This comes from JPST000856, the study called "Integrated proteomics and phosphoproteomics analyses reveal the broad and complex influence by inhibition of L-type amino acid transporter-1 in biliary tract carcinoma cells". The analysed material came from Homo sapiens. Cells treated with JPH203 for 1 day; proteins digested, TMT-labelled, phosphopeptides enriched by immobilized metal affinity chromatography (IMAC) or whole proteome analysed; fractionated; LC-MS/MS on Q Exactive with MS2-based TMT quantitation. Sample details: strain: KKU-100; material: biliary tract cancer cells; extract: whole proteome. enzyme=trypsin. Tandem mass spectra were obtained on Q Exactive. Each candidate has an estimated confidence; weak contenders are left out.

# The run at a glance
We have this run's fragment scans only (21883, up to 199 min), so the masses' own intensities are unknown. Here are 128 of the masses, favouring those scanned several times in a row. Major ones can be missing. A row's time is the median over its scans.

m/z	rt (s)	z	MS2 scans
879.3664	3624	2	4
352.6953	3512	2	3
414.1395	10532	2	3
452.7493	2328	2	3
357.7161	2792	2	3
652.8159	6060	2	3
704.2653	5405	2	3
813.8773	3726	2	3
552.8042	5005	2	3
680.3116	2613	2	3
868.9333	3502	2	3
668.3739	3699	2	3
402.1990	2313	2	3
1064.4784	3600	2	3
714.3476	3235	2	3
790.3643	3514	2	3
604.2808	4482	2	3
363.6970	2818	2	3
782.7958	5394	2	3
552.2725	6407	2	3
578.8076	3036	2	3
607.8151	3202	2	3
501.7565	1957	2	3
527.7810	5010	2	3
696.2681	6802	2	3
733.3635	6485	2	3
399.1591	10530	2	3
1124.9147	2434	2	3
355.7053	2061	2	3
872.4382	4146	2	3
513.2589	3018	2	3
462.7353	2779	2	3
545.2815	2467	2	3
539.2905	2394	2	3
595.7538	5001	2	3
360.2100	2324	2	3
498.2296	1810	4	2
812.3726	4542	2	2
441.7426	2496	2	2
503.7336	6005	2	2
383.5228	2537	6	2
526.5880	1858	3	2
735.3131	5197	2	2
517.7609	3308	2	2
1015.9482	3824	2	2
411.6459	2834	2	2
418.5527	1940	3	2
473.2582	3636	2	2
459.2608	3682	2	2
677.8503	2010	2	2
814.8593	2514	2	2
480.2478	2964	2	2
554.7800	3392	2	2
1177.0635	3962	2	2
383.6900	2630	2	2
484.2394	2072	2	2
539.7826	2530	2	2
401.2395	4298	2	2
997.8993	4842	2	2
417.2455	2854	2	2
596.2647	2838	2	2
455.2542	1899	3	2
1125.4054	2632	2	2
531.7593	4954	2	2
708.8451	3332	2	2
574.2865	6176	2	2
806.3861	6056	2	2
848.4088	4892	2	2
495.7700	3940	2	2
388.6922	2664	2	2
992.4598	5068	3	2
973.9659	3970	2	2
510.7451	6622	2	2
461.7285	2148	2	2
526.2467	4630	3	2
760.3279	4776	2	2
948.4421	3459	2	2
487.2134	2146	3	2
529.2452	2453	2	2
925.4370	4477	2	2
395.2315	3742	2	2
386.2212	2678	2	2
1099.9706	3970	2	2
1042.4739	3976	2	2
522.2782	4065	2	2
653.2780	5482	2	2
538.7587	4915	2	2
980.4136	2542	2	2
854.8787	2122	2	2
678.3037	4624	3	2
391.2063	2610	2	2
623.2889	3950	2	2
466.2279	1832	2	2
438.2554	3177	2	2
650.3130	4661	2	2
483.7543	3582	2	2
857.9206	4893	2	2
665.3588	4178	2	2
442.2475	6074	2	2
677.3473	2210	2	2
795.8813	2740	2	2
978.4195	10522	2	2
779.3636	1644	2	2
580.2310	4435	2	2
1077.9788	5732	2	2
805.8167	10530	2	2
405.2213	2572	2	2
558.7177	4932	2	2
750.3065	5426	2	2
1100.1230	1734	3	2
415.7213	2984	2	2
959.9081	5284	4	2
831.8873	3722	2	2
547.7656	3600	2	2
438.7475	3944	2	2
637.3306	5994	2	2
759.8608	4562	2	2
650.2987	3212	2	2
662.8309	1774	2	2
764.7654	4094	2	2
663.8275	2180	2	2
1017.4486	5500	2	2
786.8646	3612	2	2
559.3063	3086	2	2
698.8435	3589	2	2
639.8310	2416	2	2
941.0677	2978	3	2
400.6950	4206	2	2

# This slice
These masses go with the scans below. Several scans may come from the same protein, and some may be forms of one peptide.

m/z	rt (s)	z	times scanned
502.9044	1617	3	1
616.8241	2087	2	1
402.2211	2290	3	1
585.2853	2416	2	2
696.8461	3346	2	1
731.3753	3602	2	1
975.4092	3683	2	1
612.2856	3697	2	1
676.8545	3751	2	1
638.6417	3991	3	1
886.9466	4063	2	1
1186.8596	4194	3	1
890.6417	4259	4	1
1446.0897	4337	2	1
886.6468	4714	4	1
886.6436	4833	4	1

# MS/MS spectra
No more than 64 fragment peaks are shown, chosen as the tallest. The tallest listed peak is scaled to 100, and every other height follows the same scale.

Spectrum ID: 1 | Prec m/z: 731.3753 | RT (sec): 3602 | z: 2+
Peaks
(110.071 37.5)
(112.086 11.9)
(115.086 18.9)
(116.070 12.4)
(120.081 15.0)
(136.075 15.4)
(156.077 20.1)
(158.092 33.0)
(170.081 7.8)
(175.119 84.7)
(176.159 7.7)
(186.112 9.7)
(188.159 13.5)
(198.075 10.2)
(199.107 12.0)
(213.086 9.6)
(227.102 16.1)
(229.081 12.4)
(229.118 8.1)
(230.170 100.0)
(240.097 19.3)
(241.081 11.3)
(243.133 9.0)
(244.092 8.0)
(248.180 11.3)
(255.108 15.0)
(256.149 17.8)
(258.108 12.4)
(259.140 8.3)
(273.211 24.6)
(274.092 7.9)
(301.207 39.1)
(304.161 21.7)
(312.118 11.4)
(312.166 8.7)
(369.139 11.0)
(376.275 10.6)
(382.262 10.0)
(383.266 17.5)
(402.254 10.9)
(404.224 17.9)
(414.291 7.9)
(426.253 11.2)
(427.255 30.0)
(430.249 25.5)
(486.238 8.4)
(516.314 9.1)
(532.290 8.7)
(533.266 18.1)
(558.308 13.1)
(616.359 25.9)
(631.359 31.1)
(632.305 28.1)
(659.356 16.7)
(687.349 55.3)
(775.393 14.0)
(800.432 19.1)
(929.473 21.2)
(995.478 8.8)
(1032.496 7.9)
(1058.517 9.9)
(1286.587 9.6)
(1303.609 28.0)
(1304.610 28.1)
Proposed peptide: [+229.1629]-AQ[+0.9840]QELEEQTR (very high)
Assignments: 112.09: immonium R-17; 158.09: y(1)-17; 175.12: y(1); 230.17: intact tag; 259.14: y(2)-17; 273.21: a(1); 301.21: b(1); 402.25: a(2); 404.22: y(3); 430.25: b(2); 533.27: y(4); 558.31: b(3); 659.36: a(4); 687.35: b(4); 775.39: y(6); 800.43: b(5); 929.47: b(6); 1032.50: y(8); 1058.52: b(7)

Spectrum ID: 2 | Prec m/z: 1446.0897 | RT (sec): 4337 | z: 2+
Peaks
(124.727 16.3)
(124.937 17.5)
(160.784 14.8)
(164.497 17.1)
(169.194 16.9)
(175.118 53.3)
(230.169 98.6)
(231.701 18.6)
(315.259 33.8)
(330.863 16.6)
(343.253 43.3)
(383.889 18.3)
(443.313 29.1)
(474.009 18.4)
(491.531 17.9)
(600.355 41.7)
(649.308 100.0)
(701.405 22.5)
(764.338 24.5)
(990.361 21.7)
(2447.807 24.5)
Proposed peptide: [+229.1629]-LQEEGGGSDEEETGS[+79.9663]PSEDGMQSAR (very low) or [+229.1629]-LQEEGGGS[+79.9663]DEEETGSPSEDGMQSAR (very low) or [+229.1629]-LQEEGGGSDEEETGSPS[+79.9663]EDGMQSAR (very low) or [+229.1629]-LQEEGGGSDEEET[+79.9663]GSPSEDGMQSAR (very low)
The doubt is over which residue is modified.
Assignments (top candidate): 175.12: y(1); 230.17: intact tag; 315.26: a(1); 343.25: b(1); 443.31: a(2); 600.36: b(3); 649.31: y(6); 764.34: y(7)

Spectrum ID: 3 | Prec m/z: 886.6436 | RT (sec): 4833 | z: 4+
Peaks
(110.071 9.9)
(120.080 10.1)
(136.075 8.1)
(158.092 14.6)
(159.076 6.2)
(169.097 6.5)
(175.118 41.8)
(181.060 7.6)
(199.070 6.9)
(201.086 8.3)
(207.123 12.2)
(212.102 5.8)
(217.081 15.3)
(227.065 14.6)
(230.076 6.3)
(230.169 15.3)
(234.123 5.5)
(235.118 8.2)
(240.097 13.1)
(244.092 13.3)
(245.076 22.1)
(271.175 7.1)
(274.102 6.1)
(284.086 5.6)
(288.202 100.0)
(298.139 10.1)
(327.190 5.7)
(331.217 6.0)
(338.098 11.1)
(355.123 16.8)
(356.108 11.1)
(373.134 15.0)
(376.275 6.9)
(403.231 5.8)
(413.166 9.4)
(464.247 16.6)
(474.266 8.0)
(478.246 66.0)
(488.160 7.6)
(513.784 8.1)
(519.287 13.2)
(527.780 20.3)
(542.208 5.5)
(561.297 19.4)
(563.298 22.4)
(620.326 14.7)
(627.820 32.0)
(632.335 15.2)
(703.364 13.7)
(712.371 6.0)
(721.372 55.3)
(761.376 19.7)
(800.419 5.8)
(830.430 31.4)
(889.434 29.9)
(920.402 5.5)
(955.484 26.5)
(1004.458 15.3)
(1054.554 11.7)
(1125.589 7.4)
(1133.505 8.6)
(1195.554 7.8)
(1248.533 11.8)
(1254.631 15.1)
Proposed peptide: [+229.1629]-TAMSTPHVAEPAEN[+0.9840]EQDEQDEN[+0.9840]GAEASADLR (moderate) or [+229.1629]-TAMSTPHVAEPAENEQ[+0.9840]DEQDEN[+0.9840]GAEASADLR (very low) or [+229.1629]-TAMSTPHVAEPAENEQDEQ[+0.9840]DEN[+0.9840]GAEASADLR (very low) or [+229.1629]-TAMSTPHVAEPAENEQDEQDEN[+0.9840]GAEASADLR with an M+1 precursor (very low)
Assignments (top candidate): 110.07: immonium H; 158.09: y(1)-17; 159.08: internal-AS; 169.10: internal-PA; 175.12: y(1); 201.09: internal-AE; 207.12: internal-PH-28; 217.08: internal-EN[+0.9840]-28; 227.07: internal-EN[+0.9840]-18; 230.17: intact tag; 235.12: internal-PH; 244.09: internal-QD; 245.08: internal-EN[+0.9840]; 271.18: y(2)-17; 274.10: internal-SAD; 288.20: y(2); 298.14: internal-AEP; 331.22: b(1); 355.12: internal-N[+0.9840]EQ-18; 373.13: internal-N[+0.9840]EQ; 403.23: y(3); 413.17: internal-PAEN[+0.9840]; 474.27: y(4); 478.25: b(7)^2; 488.16: internal-N[+0.9840]EQD; 527.78: b(8)^2; 542.21: internal-PAEN[+0.9840]E; 561.30: y(5); 563.30: b(9)^2; 620.33: b(4); 627.82: b(10)^2; 632.34: y(6); 703.36: b(5)-18; 721.37: b(5); 761.38: y(7); 800.42: b(6)-18; 889.43: y(9); 955.48: b(7); 1004.46: y(10); 1054.55: b(8); 1125.59: b(9); 1133.51: y(11); 1248.53: y(12); 1254.63: b(10)

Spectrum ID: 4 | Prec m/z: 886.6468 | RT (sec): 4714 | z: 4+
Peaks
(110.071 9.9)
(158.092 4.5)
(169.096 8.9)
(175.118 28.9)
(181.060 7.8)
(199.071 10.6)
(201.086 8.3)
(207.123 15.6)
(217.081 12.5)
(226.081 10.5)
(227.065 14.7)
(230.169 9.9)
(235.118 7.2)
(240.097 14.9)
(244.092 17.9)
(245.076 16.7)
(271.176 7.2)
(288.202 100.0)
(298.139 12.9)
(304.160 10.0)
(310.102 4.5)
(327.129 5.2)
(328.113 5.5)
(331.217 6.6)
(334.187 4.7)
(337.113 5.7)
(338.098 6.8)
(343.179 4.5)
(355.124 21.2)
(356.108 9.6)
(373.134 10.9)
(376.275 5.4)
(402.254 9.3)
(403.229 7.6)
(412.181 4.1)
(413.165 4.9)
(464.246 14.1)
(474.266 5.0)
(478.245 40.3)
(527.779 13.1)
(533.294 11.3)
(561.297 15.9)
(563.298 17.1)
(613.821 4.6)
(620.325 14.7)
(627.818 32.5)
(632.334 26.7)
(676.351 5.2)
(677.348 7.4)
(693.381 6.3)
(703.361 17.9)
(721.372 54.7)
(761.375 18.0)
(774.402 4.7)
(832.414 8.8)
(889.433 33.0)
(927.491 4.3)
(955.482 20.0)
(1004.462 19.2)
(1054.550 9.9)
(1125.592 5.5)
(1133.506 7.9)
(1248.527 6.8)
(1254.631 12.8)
Proposed peptide: [+229.1629]-TAMSTPHVAEPAENEQDEQDEN[+0.9840]GAEASADLR with an M+1 precursor (high)
Assignments: 110.07: immonium H; 158.09: y(1)-17; 169.10: internal-PA; 175.12: y(1); 201.09: internal-AE; 207.12: internal-PH-28; 217.08: internal-DE-28; 226.08: internal-EN-18; 227.07: internal-DE-18; 230.17: intact tag; 235.12: internal-PH; 244.09: internal-EN; 245.08: internal-DE; 271.18: y(2)-17; 288.20: y(2); 298.14: internal-AEP; 331.22: b(1); 334.19: internal-PHV; 355.12: internal-ENE-18; 373.13: internal-ENE; 402.25: b(2); 403.23: y(3); 412.18: internal-PAEN; 474.27: y(4); 478.25: b(7)^2; 527.78: b(8)^2; 533.29: b(3); 561.30: y(5); 563.30: b(9)^2; 620.33: b(4); 627.82: b(10)^2; 632.33: y(6); 676.35: b(11)^2; 693.38: a(5); 703.36: b(5)-18; 721.37: b(5); 761.38: y(7); 832.41: y(8); 889.43: y(9); 927.49: a(7); 955.48: b(7); 1004.46: y(10); 1054.55: b(8); 1125.59: b(9); 1133.51: y(11); 1248.53: y(12); 1254.63: b(10)

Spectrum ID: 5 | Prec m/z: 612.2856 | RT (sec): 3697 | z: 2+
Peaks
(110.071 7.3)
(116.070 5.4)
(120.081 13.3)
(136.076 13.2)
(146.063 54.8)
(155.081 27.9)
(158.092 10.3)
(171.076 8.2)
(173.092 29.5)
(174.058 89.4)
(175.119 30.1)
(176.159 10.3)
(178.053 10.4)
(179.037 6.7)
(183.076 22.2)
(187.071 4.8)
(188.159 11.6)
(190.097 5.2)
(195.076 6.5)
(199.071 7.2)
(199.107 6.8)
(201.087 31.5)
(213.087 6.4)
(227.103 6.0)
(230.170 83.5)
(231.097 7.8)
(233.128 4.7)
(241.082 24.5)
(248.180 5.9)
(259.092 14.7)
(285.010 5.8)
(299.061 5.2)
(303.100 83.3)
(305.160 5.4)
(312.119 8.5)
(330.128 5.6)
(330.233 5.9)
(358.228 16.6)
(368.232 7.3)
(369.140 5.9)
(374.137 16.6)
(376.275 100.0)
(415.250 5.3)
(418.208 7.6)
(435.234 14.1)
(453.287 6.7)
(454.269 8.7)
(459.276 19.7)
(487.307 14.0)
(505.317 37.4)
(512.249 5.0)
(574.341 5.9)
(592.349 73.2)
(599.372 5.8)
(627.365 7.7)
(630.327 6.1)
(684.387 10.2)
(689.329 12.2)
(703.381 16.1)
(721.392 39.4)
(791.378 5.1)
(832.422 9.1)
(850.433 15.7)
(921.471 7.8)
Proposed peptide: [+42.0106]-MEAEESEK[+229.1629] (very high)
Assignments: 146.06: a(1); 173.09: internal-EA-28; 174.06: b(1); 183.08: internal-EA-18; 201.09: internal-EA; 230.17: intact tag; 231.10: internal-EE-28; 241.08: internal-EE-18; 259.09: internal-EE; 303.10: b(2); 312.12: internal-EAE-18; 330.13: internal-EAE; 374.14: b(3); 376.28: y(1); 487.31: y(2)-18; 505.32: y(2); 574.34: y(3)-18; 592.35: y(3); 703.38: y(4)-18; 721.39: y(4); 832.42: y(5)-18; 850.43: y(5); 921.47: y(6)

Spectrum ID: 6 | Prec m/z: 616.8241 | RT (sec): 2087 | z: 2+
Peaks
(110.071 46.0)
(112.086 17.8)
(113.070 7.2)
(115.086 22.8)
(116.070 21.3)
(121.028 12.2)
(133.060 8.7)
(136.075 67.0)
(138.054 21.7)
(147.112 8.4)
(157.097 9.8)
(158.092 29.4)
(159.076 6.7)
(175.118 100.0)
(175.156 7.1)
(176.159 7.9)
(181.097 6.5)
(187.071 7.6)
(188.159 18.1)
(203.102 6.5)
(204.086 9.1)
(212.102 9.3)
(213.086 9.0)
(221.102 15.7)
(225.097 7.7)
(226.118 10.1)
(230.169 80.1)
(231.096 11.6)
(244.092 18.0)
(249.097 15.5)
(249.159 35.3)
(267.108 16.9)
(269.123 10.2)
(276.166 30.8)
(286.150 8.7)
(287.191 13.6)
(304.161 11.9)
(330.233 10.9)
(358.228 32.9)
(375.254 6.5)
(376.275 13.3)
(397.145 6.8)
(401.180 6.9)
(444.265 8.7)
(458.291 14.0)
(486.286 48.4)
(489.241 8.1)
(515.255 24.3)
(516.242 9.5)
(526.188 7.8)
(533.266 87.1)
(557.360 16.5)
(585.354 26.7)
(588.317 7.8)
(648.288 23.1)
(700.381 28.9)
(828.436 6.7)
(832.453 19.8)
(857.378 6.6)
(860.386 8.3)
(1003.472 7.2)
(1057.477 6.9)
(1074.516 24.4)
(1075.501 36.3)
Proposed peptide: [+229.1629]-GAQVN[+0.9840]QTER (very high)
Assignments: 112.09: immonium R-17; 158.09: y(1)-17; 175.12: y(1); 230.17: intact tag; 286.15: y(2)-18; 287.19: b(1); 304.16: y(2); 330.23: a(2); 358.23: b(2); 458.29: a(3); 486.29: b(3); 515.26: y(4)-18; 516.24: y(4)-17; 533.27: y(4); 557.36: a(4); 585.35: b(4); 648.29: y(5); 700.38: b(5); 828.44: b(6)

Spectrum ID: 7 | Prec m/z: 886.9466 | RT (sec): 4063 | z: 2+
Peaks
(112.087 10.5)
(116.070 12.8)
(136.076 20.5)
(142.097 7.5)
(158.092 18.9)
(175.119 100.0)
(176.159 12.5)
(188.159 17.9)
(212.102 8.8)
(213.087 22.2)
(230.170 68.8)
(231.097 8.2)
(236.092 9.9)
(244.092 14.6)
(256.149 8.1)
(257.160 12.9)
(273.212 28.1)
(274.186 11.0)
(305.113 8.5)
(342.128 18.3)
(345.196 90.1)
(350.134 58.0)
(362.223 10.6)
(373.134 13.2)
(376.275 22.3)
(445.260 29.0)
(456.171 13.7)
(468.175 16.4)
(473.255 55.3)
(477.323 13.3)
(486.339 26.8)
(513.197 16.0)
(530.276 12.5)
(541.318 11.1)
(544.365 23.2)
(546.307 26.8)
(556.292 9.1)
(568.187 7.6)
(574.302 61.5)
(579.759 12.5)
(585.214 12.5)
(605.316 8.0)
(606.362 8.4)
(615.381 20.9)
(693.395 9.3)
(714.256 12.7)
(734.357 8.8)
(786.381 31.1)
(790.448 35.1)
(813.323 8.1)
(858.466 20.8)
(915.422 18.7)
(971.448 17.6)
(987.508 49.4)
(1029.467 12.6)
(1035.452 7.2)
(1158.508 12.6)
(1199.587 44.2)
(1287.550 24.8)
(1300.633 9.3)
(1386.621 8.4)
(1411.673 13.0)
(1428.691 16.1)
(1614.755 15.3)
Proposed peptide: [+229.1629]-DQTPDENEEVIVR (very high)
Assignments: 112.09: immonium R-17; 158.09: y(1)-17; 175.12: y(1); 213.09: internal-PD; 230.17: intact tag; 244.09: internal-EN; 257.16: y(2)-17; 274.19: y(2); 342.13: internal-PDE; 345.20: b(1); 373.13: internal-ENE; 445.26: a(2); 456.17: internal-PDEN; 473.26: b(2); 486.34: y(4); 546.31: a(3); 556.29: b(3)-18; 574.30: b(3); 585.21: internal-PDENE; 615.38: y(5); 714.26: internal-PDENEE; 786.38: b(5); 858.47: y(7); 915.42: b(6); 987.51: y(8); 1029.47: b(7); 1158.51: b(8); 1199.59: y(10); 1287.55: b(9); 1300.63: y(11); 1386.62: b(10); 1411.67: y(12)-17; 1428.69: y(12)

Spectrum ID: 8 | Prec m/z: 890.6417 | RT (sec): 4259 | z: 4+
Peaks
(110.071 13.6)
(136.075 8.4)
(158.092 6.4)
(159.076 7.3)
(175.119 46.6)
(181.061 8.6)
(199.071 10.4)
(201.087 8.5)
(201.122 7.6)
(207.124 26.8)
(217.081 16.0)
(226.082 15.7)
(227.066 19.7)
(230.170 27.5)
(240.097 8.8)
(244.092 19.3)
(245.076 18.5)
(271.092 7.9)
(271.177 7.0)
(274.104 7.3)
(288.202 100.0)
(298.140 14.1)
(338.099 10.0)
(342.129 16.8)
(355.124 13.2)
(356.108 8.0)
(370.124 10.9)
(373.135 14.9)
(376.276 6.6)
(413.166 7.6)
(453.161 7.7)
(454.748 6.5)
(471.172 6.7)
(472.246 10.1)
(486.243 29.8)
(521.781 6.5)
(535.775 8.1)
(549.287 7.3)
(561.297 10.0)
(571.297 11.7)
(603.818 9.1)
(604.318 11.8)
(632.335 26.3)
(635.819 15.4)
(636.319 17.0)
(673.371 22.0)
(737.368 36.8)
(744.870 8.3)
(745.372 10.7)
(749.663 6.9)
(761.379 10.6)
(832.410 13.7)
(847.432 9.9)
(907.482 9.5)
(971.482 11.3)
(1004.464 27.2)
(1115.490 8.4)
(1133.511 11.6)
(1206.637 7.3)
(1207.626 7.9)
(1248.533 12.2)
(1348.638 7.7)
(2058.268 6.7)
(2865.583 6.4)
Proposed peptide: [+229.1629]-TAM[+15.9949]STPHVAEPAEN[+0.9840]EQDEQDEN[+0.9840]GAEASADLR (moderate) or [+229.1629]-TAM[+15.9949]STPHVAEPAENEQDEQ[+0.9840]DEN[+0.9840]GAEASADLR (very low) or [+229.1629]-TAM[+15.9949]STPHVAEPAENEQ[+0.9840]DEQDEN[+0.9840]GAEASADLR (very low)
The doubt is over which residue is modified.
Assignments (top candidate): 110.07: immonium H; 158.09: y(1)-17; 159.08: internal-AS; 175.12: y(1); 201.09: internal-AE; 217.08: internal-EN[+0.9840]-28; 227.07: internal-EN[+0.9840]-18; 230.17: intact tag; 244.09: internal-QD; 245.08: internal-EN[+0.9840]; 271.18: y(2)-17; 274.10: internal-SAD; 288.20: y(2); 298.14: internal-AEP; 355.12: internal-N[+0.9840]EQ-18; 373.14: internal-N[+0.9840]EQ; 413.17: internal-PAEN[+0.9840]; 486.24: b(7)^2; 535.78: b(8)^2; 549.29: b(3); 561.30: y(5); 571.30: b(9)^2; 632.34: y(6); 635.82: b(10)^2; 636.32: b(4); 673.37: b(5)-64; 737.37: b(5); 761.38: y(7); 832.41: y(8); 907.48: b(7)-64; 971.48: b(7); 1004.46: y(10); 1115.49: y(11)-18; 1133.51: y(11); 1206.64: b(10)-64; 1248.53: y(12)

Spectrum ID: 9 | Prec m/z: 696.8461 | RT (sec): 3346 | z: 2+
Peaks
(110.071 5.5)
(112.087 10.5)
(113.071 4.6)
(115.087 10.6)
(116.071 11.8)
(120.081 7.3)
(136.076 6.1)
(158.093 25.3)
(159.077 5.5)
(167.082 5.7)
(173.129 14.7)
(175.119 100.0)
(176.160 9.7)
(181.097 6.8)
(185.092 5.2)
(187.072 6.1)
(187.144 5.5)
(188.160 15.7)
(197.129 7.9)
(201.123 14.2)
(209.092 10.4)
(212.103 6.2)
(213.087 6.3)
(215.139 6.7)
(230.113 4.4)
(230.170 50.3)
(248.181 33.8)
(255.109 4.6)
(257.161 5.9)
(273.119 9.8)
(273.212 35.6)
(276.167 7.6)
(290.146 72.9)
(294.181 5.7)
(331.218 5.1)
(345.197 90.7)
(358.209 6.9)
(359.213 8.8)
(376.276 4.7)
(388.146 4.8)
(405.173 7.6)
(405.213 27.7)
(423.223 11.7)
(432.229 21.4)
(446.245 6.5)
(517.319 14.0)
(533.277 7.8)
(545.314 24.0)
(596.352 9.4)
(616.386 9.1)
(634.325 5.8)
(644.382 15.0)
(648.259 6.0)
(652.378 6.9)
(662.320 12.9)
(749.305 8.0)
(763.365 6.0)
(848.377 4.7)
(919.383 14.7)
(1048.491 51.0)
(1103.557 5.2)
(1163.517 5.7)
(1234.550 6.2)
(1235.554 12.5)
Proposed peptide: [+229.1629]-N[+0.9840]SLVTGGEDDR (very high)
Assignments: 112.09: immonium R-17; 158.09: y(1)-17; 159.08: internal-TG; 173.13: internal-SL-28; 175.12: y(1); 187.07: internal-GE; 201.12: internal-SL; 230.17: intact tag; 273.12: y(2)-17; 290.15: y(2); 345.20: b(1); 388.15: y(3)-17; 405.17: y(3); 432.23: b(2); 517.32: a(3); 545.31: b(3); 616.39: a(4); 644.38: b(4); 648.26: y(6); 749.31: y(7); 848.38: y(8); 1048.49: y(10)

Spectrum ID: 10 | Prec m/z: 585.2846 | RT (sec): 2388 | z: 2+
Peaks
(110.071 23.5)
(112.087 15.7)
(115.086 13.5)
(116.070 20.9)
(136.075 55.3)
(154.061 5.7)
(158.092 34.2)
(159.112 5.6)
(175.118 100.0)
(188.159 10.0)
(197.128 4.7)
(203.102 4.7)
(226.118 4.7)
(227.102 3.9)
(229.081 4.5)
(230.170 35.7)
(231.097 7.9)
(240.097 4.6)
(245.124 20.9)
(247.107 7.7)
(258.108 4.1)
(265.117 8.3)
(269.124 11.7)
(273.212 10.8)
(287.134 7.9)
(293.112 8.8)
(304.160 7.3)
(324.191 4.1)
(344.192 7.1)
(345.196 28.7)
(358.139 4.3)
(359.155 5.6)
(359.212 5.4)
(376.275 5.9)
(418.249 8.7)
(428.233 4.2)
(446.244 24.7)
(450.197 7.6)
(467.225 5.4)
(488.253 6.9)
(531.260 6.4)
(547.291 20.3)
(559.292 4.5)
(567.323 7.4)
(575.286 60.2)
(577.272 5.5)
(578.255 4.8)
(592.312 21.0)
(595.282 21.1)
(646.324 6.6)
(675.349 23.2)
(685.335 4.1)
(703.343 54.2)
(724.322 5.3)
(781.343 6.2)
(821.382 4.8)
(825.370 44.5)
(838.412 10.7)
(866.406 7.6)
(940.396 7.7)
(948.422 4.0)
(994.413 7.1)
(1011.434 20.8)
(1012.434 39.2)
Proposed peptide: [+229.1629]-DTEQYER (very high)
Assignments: 112.09: immonium R-17; 136.08: immonium Y; 158.09: y(1)-17; 175.12: y(1); 203.10: internal-TE-28; 230.17: intact tag; 231.10: internal-TE; 240.10: internal-EQ-18; 258.11: internal-EQ; 265.12: internal-YE-28; 287.13: y(2)-17; 293.11: internal-YE; 304.16: y(2); 345.20: b(1); 359.16: internal-TEQ; 418.25: a(2); 428.23: b(2)-18; 446.24: b(2); 450.20: y(3)-17; 467.23: y(3); 547.29: a(3); 575.29: b(3); 577.27: y(4)-18; 578.26: y(4)-17; 595.28: y(4); 675.35: a(4); 685.34: b(4)-18; 703.34: b(4); 724.32: y(5); 825.37: y(6); 838.41: a(5); 866.41: b(5)

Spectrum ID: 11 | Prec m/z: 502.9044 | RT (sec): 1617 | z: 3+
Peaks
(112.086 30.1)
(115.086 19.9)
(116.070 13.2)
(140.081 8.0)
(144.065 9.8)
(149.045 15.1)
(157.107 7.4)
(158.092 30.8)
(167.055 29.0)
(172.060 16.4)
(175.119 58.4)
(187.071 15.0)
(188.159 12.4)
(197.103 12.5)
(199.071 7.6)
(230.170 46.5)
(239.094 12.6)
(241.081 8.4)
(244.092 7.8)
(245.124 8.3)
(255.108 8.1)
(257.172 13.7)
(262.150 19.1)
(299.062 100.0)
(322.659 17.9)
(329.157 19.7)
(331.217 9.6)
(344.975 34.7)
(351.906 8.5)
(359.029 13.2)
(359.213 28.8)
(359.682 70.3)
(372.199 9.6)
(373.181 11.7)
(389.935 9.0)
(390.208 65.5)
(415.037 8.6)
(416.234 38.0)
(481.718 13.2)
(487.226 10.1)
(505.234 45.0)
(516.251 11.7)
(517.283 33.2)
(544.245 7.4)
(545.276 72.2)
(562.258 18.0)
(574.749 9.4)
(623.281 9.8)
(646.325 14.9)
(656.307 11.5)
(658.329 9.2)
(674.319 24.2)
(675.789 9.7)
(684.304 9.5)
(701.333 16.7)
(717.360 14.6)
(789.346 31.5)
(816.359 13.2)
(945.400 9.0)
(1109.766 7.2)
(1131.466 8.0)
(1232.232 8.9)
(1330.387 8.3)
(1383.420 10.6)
Proposed peptide: [+229.1629]-EGEEDGRDQSR (very high)
Assignments: 112.09: immonium R-17; 157.11: y(1)-18; 158.09: y(1)-17; 175.12: y(1); 187.07: internal-GE; 230.17: intact tag; 244.09: internal-DQ; 245.12: y(2)-17; 262.15: y(2); 322.66: y(5)-17^2; 329.16: internal-DGR; 331.22: a(1); 359.21: b(1); 359.68: y(6)^2; 372.20: y(3)-18; 373.18: y(3)-17; 390.21: y(3); 416.23: b(2); 481.72: y(8)^2; 487.23: y(4)-18; 505.23: y(4); 517.28: a(3); 545.28: b(3); 574.75: y(10)^2; 623.28: b(9)^2; 646.33: a(4); 656.31: b(4)-18; 674.32: b(4); 701.33: y(6)-17; 789.35: b(5); 816.36: y(7)-17; 945.40: y(8)-17; 1131.47: y(10)-17

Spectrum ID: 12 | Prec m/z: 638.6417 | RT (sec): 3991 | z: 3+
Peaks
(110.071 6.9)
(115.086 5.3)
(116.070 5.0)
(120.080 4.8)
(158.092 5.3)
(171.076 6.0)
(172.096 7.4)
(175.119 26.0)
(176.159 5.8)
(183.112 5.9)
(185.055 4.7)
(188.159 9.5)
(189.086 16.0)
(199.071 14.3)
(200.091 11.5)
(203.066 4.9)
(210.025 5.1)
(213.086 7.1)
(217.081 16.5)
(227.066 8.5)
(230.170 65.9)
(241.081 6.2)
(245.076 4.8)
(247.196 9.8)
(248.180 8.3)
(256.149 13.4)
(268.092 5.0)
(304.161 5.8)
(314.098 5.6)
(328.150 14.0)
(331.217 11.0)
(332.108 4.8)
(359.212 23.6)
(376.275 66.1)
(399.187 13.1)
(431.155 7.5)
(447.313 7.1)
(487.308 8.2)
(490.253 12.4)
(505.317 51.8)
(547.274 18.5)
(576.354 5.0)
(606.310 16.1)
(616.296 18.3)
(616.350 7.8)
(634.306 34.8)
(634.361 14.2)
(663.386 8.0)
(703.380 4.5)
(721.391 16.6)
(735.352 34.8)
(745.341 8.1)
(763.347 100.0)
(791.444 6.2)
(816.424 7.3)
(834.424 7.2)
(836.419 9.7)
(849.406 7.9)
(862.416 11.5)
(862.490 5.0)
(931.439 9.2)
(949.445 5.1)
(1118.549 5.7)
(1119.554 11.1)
Proposed peptide: [+229.1629]-EMGSEVSEDSEEK[+229.1629] (very high)
Assignments: 185.06: internal-DS-18; 189.09: internal-SE-28; 199.07: internal-SE-18; 203.07: internal-DS; 217.08: internal-SE; 227.07: internal-ED-18; 230.17: intact tag; 245.08: internal-ED; 314.10: internal-SED-18; 331.22: a(1); 332.11: internal-SED; 359.21: b(1); 376.28: y(1); 487.31: y(2)-18; 490.25: b(2); 505.32: y(2); 547.27: b(3); 606.31: a(4); 616.30: b(4)-18; 616.35: y(3)-18; 634.31: b(4); 634.36: y(3); 703.38: y(4)-18; 721.39: y(4); 735.35: a(5); 745.34: b(5)-18; 763.35: b(5); 834.42: a(6); 836.42: y(5); 862.42: b(6); 931.44: b(7)-18; 949.45: b(7)

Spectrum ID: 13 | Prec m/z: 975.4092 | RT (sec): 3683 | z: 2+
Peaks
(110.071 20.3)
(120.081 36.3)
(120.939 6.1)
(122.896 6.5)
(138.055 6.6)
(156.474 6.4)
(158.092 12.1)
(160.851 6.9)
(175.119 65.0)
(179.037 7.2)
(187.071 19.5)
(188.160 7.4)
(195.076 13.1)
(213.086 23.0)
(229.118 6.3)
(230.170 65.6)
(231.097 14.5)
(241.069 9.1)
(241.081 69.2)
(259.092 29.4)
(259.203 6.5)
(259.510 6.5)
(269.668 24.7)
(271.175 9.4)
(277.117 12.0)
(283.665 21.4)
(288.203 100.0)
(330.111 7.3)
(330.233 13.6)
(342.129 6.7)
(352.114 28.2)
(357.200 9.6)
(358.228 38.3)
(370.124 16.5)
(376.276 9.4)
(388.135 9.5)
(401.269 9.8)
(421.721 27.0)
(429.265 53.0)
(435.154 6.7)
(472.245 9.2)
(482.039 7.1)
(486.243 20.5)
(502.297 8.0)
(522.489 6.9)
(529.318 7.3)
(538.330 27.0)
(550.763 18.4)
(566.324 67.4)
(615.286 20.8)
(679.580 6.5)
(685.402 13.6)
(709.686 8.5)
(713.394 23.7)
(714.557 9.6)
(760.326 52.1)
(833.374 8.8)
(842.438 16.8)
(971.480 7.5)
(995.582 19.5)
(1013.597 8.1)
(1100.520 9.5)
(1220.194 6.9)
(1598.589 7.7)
Proposed peptide: [+229.1629]-QAHFEEEEEEEEEG (high)
Assignments: 110.07: immonium H; 120.08: immonium F; 187.07: y(2)-18; 230.17: intact tag; 330.23: a(1); 358.23: b(1); 370.12: internal-EEE-18; 388.14: internal-EEE; 401.27: a(2); 429.27: b(2); 538.33: a(3); 550.76: b(7)^2; 566.32: b(3); 615.29: b(8)^2; 685.40: a(4); 713.39: b(4); 842.44: b(5); 971.48: b(6); 1100.52: b(7)

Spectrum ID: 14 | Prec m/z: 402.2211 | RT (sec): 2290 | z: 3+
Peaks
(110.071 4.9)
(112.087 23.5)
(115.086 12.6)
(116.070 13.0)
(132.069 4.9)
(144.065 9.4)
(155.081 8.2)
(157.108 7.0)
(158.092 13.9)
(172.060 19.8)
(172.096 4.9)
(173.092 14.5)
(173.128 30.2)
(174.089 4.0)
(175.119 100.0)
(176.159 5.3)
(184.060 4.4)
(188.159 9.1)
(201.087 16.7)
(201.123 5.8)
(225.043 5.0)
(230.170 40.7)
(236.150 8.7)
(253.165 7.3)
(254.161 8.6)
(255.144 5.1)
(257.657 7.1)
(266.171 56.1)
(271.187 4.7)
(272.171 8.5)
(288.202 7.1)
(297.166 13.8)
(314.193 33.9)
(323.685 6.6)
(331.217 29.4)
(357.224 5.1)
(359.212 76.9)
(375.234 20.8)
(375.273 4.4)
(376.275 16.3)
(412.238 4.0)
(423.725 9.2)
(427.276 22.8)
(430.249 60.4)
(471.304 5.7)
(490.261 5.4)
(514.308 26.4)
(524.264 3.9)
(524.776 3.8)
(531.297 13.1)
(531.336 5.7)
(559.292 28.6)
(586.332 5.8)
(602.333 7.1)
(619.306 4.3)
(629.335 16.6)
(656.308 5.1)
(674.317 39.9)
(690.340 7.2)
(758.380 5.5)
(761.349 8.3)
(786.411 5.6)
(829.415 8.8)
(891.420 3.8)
Proposed peptide: [+229.1629]-EAEDSLRR (very high)
Assignments: 112.09: immonium R-17; 157.11: y(1)-18; 158.09: y(1)-17; 173.09: internal-AE-28; 173.13: internal-SL-28; 175.12: y(1); 201.09: internal-AE; 201.12: internal-SL; 230.17: intact tag; 257.66: y(4)-17^2; 266.17: y(4)^2; 314.19: y(2)-17; 323.69: y(5)^2; 331.22: y(2); 357.22: internal-SLR; 359.21: b(1); 412.24: b(2)-18; 423.73: y(7)^2; 427.28: y(3)-17; 430.25: b(2); 514.31: y(4)-17; 531.30: a(3); 531.34: y(4); 559.29: b(3); 629.34: y(5)-17; 656.31: b(4)-18; 674.32: b(4); 758.38: y(6)-17; 761.35: b(5); 829.42: y(7)-17

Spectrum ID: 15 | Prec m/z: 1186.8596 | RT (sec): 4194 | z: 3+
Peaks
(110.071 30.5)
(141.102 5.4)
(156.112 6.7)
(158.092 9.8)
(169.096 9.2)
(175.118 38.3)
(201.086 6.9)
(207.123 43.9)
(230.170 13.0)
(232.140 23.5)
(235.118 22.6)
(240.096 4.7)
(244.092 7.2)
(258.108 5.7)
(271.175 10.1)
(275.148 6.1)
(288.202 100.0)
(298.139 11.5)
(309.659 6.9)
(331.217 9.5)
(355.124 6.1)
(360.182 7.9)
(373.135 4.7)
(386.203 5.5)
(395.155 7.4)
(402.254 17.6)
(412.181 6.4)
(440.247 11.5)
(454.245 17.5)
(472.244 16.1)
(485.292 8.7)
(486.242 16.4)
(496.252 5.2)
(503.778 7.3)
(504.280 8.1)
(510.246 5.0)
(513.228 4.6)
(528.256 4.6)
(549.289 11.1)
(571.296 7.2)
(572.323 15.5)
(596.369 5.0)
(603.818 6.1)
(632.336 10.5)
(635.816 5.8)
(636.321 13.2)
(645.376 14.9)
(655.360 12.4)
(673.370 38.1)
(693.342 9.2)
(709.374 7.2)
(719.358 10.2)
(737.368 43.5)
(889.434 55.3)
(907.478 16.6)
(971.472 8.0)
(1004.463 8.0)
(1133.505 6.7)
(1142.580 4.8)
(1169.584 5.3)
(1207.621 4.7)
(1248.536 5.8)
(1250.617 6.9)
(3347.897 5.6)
Proposed peptide: [+229.1629]-TAM[+15.9949]STPHVAEPAENEQDEQDEN[+0.9840]GAEASADLR (very high)
Assignments: 110.07: immonium H; 141.10: internal-PA-28; 158.09: y(1)-17; 169.10: internal-PA; 175.12: y(1); 201.09: internal-AE; 207.12: internal-PH-28; 230.17: intact tag; 235.12: internal-PH; 240.10: internal-EQ-18; 244.09: internal-EN; 258.11: internal-EQ; 271.18: y(2)-17; 288.20: y(2); 298.14: internal-AEP; 331.22: b(1); 355.12: internal-ENE-18; 373.14: internal-ENE; 386.20: y(3)-17; 402.25: b(2); 412.18: internal-PAEN; 485.29: b(3)-64; 486.24: b(7)^2; 549.29: b(3); 571.30: b(9)^2; 572.32: b(4)-64; 632.34: y(6); 635.82: b(10)^2; 636.32: b(4); 673.37: b(5)-64; 709.37: a(5); 719.36: b(5)-18; 737.37: b(5); 889.43: y(9); 907.48: b(7)-64; 971.47: b(7); 1004.46: y(10); 1133.51: y(11); 1248.54: y(12)

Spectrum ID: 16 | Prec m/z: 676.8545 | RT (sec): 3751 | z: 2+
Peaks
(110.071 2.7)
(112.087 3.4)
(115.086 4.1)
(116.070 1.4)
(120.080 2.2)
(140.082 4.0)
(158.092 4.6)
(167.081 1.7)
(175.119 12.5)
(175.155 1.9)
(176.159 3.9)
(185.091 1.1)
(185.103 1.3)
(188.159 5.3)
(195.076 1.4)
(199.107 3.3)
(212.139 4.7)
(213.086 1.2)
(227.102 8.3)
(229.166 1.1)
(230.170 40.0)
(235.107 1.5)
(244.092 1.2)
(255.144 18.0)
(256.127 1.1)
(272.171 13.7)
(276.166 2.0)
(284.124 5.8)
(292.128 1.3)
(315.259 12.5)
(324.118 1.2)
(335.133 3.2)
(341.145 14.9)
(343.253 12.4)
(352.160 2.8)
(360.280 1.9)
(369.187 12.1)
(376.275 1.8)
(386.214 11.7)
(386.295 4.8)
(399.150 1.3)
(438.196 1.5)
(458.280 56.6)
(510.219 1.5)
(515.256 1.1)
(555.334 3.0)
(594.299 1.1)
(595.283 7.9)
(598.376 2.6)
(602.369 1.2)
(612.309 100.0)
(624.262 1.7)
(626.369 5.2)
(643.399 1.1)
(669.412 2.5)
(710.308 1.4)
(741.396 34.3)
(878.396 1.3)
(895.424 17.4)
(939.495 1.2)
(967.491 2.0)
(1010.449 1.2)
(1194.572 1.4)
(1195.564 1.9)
Proposed peptide: [+229.1629]-LDPADPENPR (very high)
Assignments: 112.09: immonium R-17; 158.09: y(1)-17; 175.12: y(1); 185.09: internal-DP-28; 199.11: internal-PE-28; 213.09: internal-DP; 227.10: internal-PE; 230.17: intact tag; 244.09: internal-EN; 255.14: y(2)-17; 272.17: y(2); 284.12: internal-DPA; 315.26: a(1); 341.15: internal-PEN; 343.25: b(1); 369.19: y(3)-17; 386.21: y(3); 399.15: internal-DPAD; 438.20: internal-PENP; 458.28: b(2); 510.22: internal-PADPE; 515.26: y(4); 555.33: b(3); 594.30: y(5)-18; 595.28: y(5)-17; 598.38: a(4); 612.31: y(5); 624.26: internal-PADPEN; 626.37: b(4); 710.31: y(6)-17; 741.40: b(5); 878.40: y(8)-17; 895.42: y(8); 939.50: a(7); 967.49: b(7); 1010.45: y(9)

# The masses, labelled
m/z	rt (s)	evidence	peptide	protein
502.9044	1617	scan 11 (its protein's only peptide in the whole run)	[+229.1629]-EGEEDGRDQSR	MTA1 (rests on one peptide)
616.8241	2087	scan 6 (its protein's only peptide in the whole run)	[+229.1629]-GAQVN[+0.9840]QTER	BCAR3 (rests on one peptide)
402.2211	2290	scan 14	[+229.1629]-EAEDSLRR	NARS1
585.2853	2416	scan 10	[+229.1629]-DTEQYER	PWP1
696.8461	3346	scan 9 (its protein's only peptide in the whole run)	[+229.1629]-N[+0.9840]SLVTGGEDDR	STAG1 (rests on one peptide)
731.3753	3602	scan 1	[+229.1629]-AQ[+0.9840]QELEEQTR	MSN
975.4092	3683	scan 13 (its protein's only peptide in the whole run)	[+229.1629]-QAHFEEEEEEEEEG	NADK (rests on one peptide)
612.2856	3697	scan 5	[+42.0106]-MEAEESEK[+229.1629]	ABT1
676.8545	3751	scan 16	[+229.1629]-LDPADPENPR	SLC30A1
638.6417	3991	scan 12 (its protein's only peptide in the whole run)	[+229.1629]-EMGSEVSEDSEEK[+229.1629]	GCC2 (rests on one peptide)
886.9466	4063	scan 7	[+229.1629]-DQTPDENEEVIVR	IGF2BP2
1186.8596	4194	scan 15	[+229.1629]-TAM[+15.9949]STPHVAEPAENEQDEQDEN[+0.9840]GAEASADLR	MSN
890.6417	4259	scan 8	[+229.1629]-TAM[+15.9949]STPHVAEPAEN[+0.9840]EQDEQDEN[+0.9840]GAEASADLR (site uncertain)	MSN
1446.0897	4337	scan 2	[+229.1629]-LQEEGGGSDEEETGS[+79.9663]PSEDGMQSAR (only a guess)	PWP1, if the peptide is right
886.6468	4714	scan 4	[+229.1629]-TAMSTPHVAEPAENEQDEQDEN[+0.9840]GAEASADLR with an M+1 precursor	MSN
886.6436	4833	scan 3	[+229.1629]-TAMSTPHVAEPAEN[+0.9840]EQDEQDEN[+0.9840]GAEASADLR (modification uncertain)	MSN

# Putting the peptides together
- Scans 1, 3, 4, 8 and 15: 2 peptides of Moesin (MSN, P26038). These scans cover residues 361-370 and 465-495 of its 577 residues.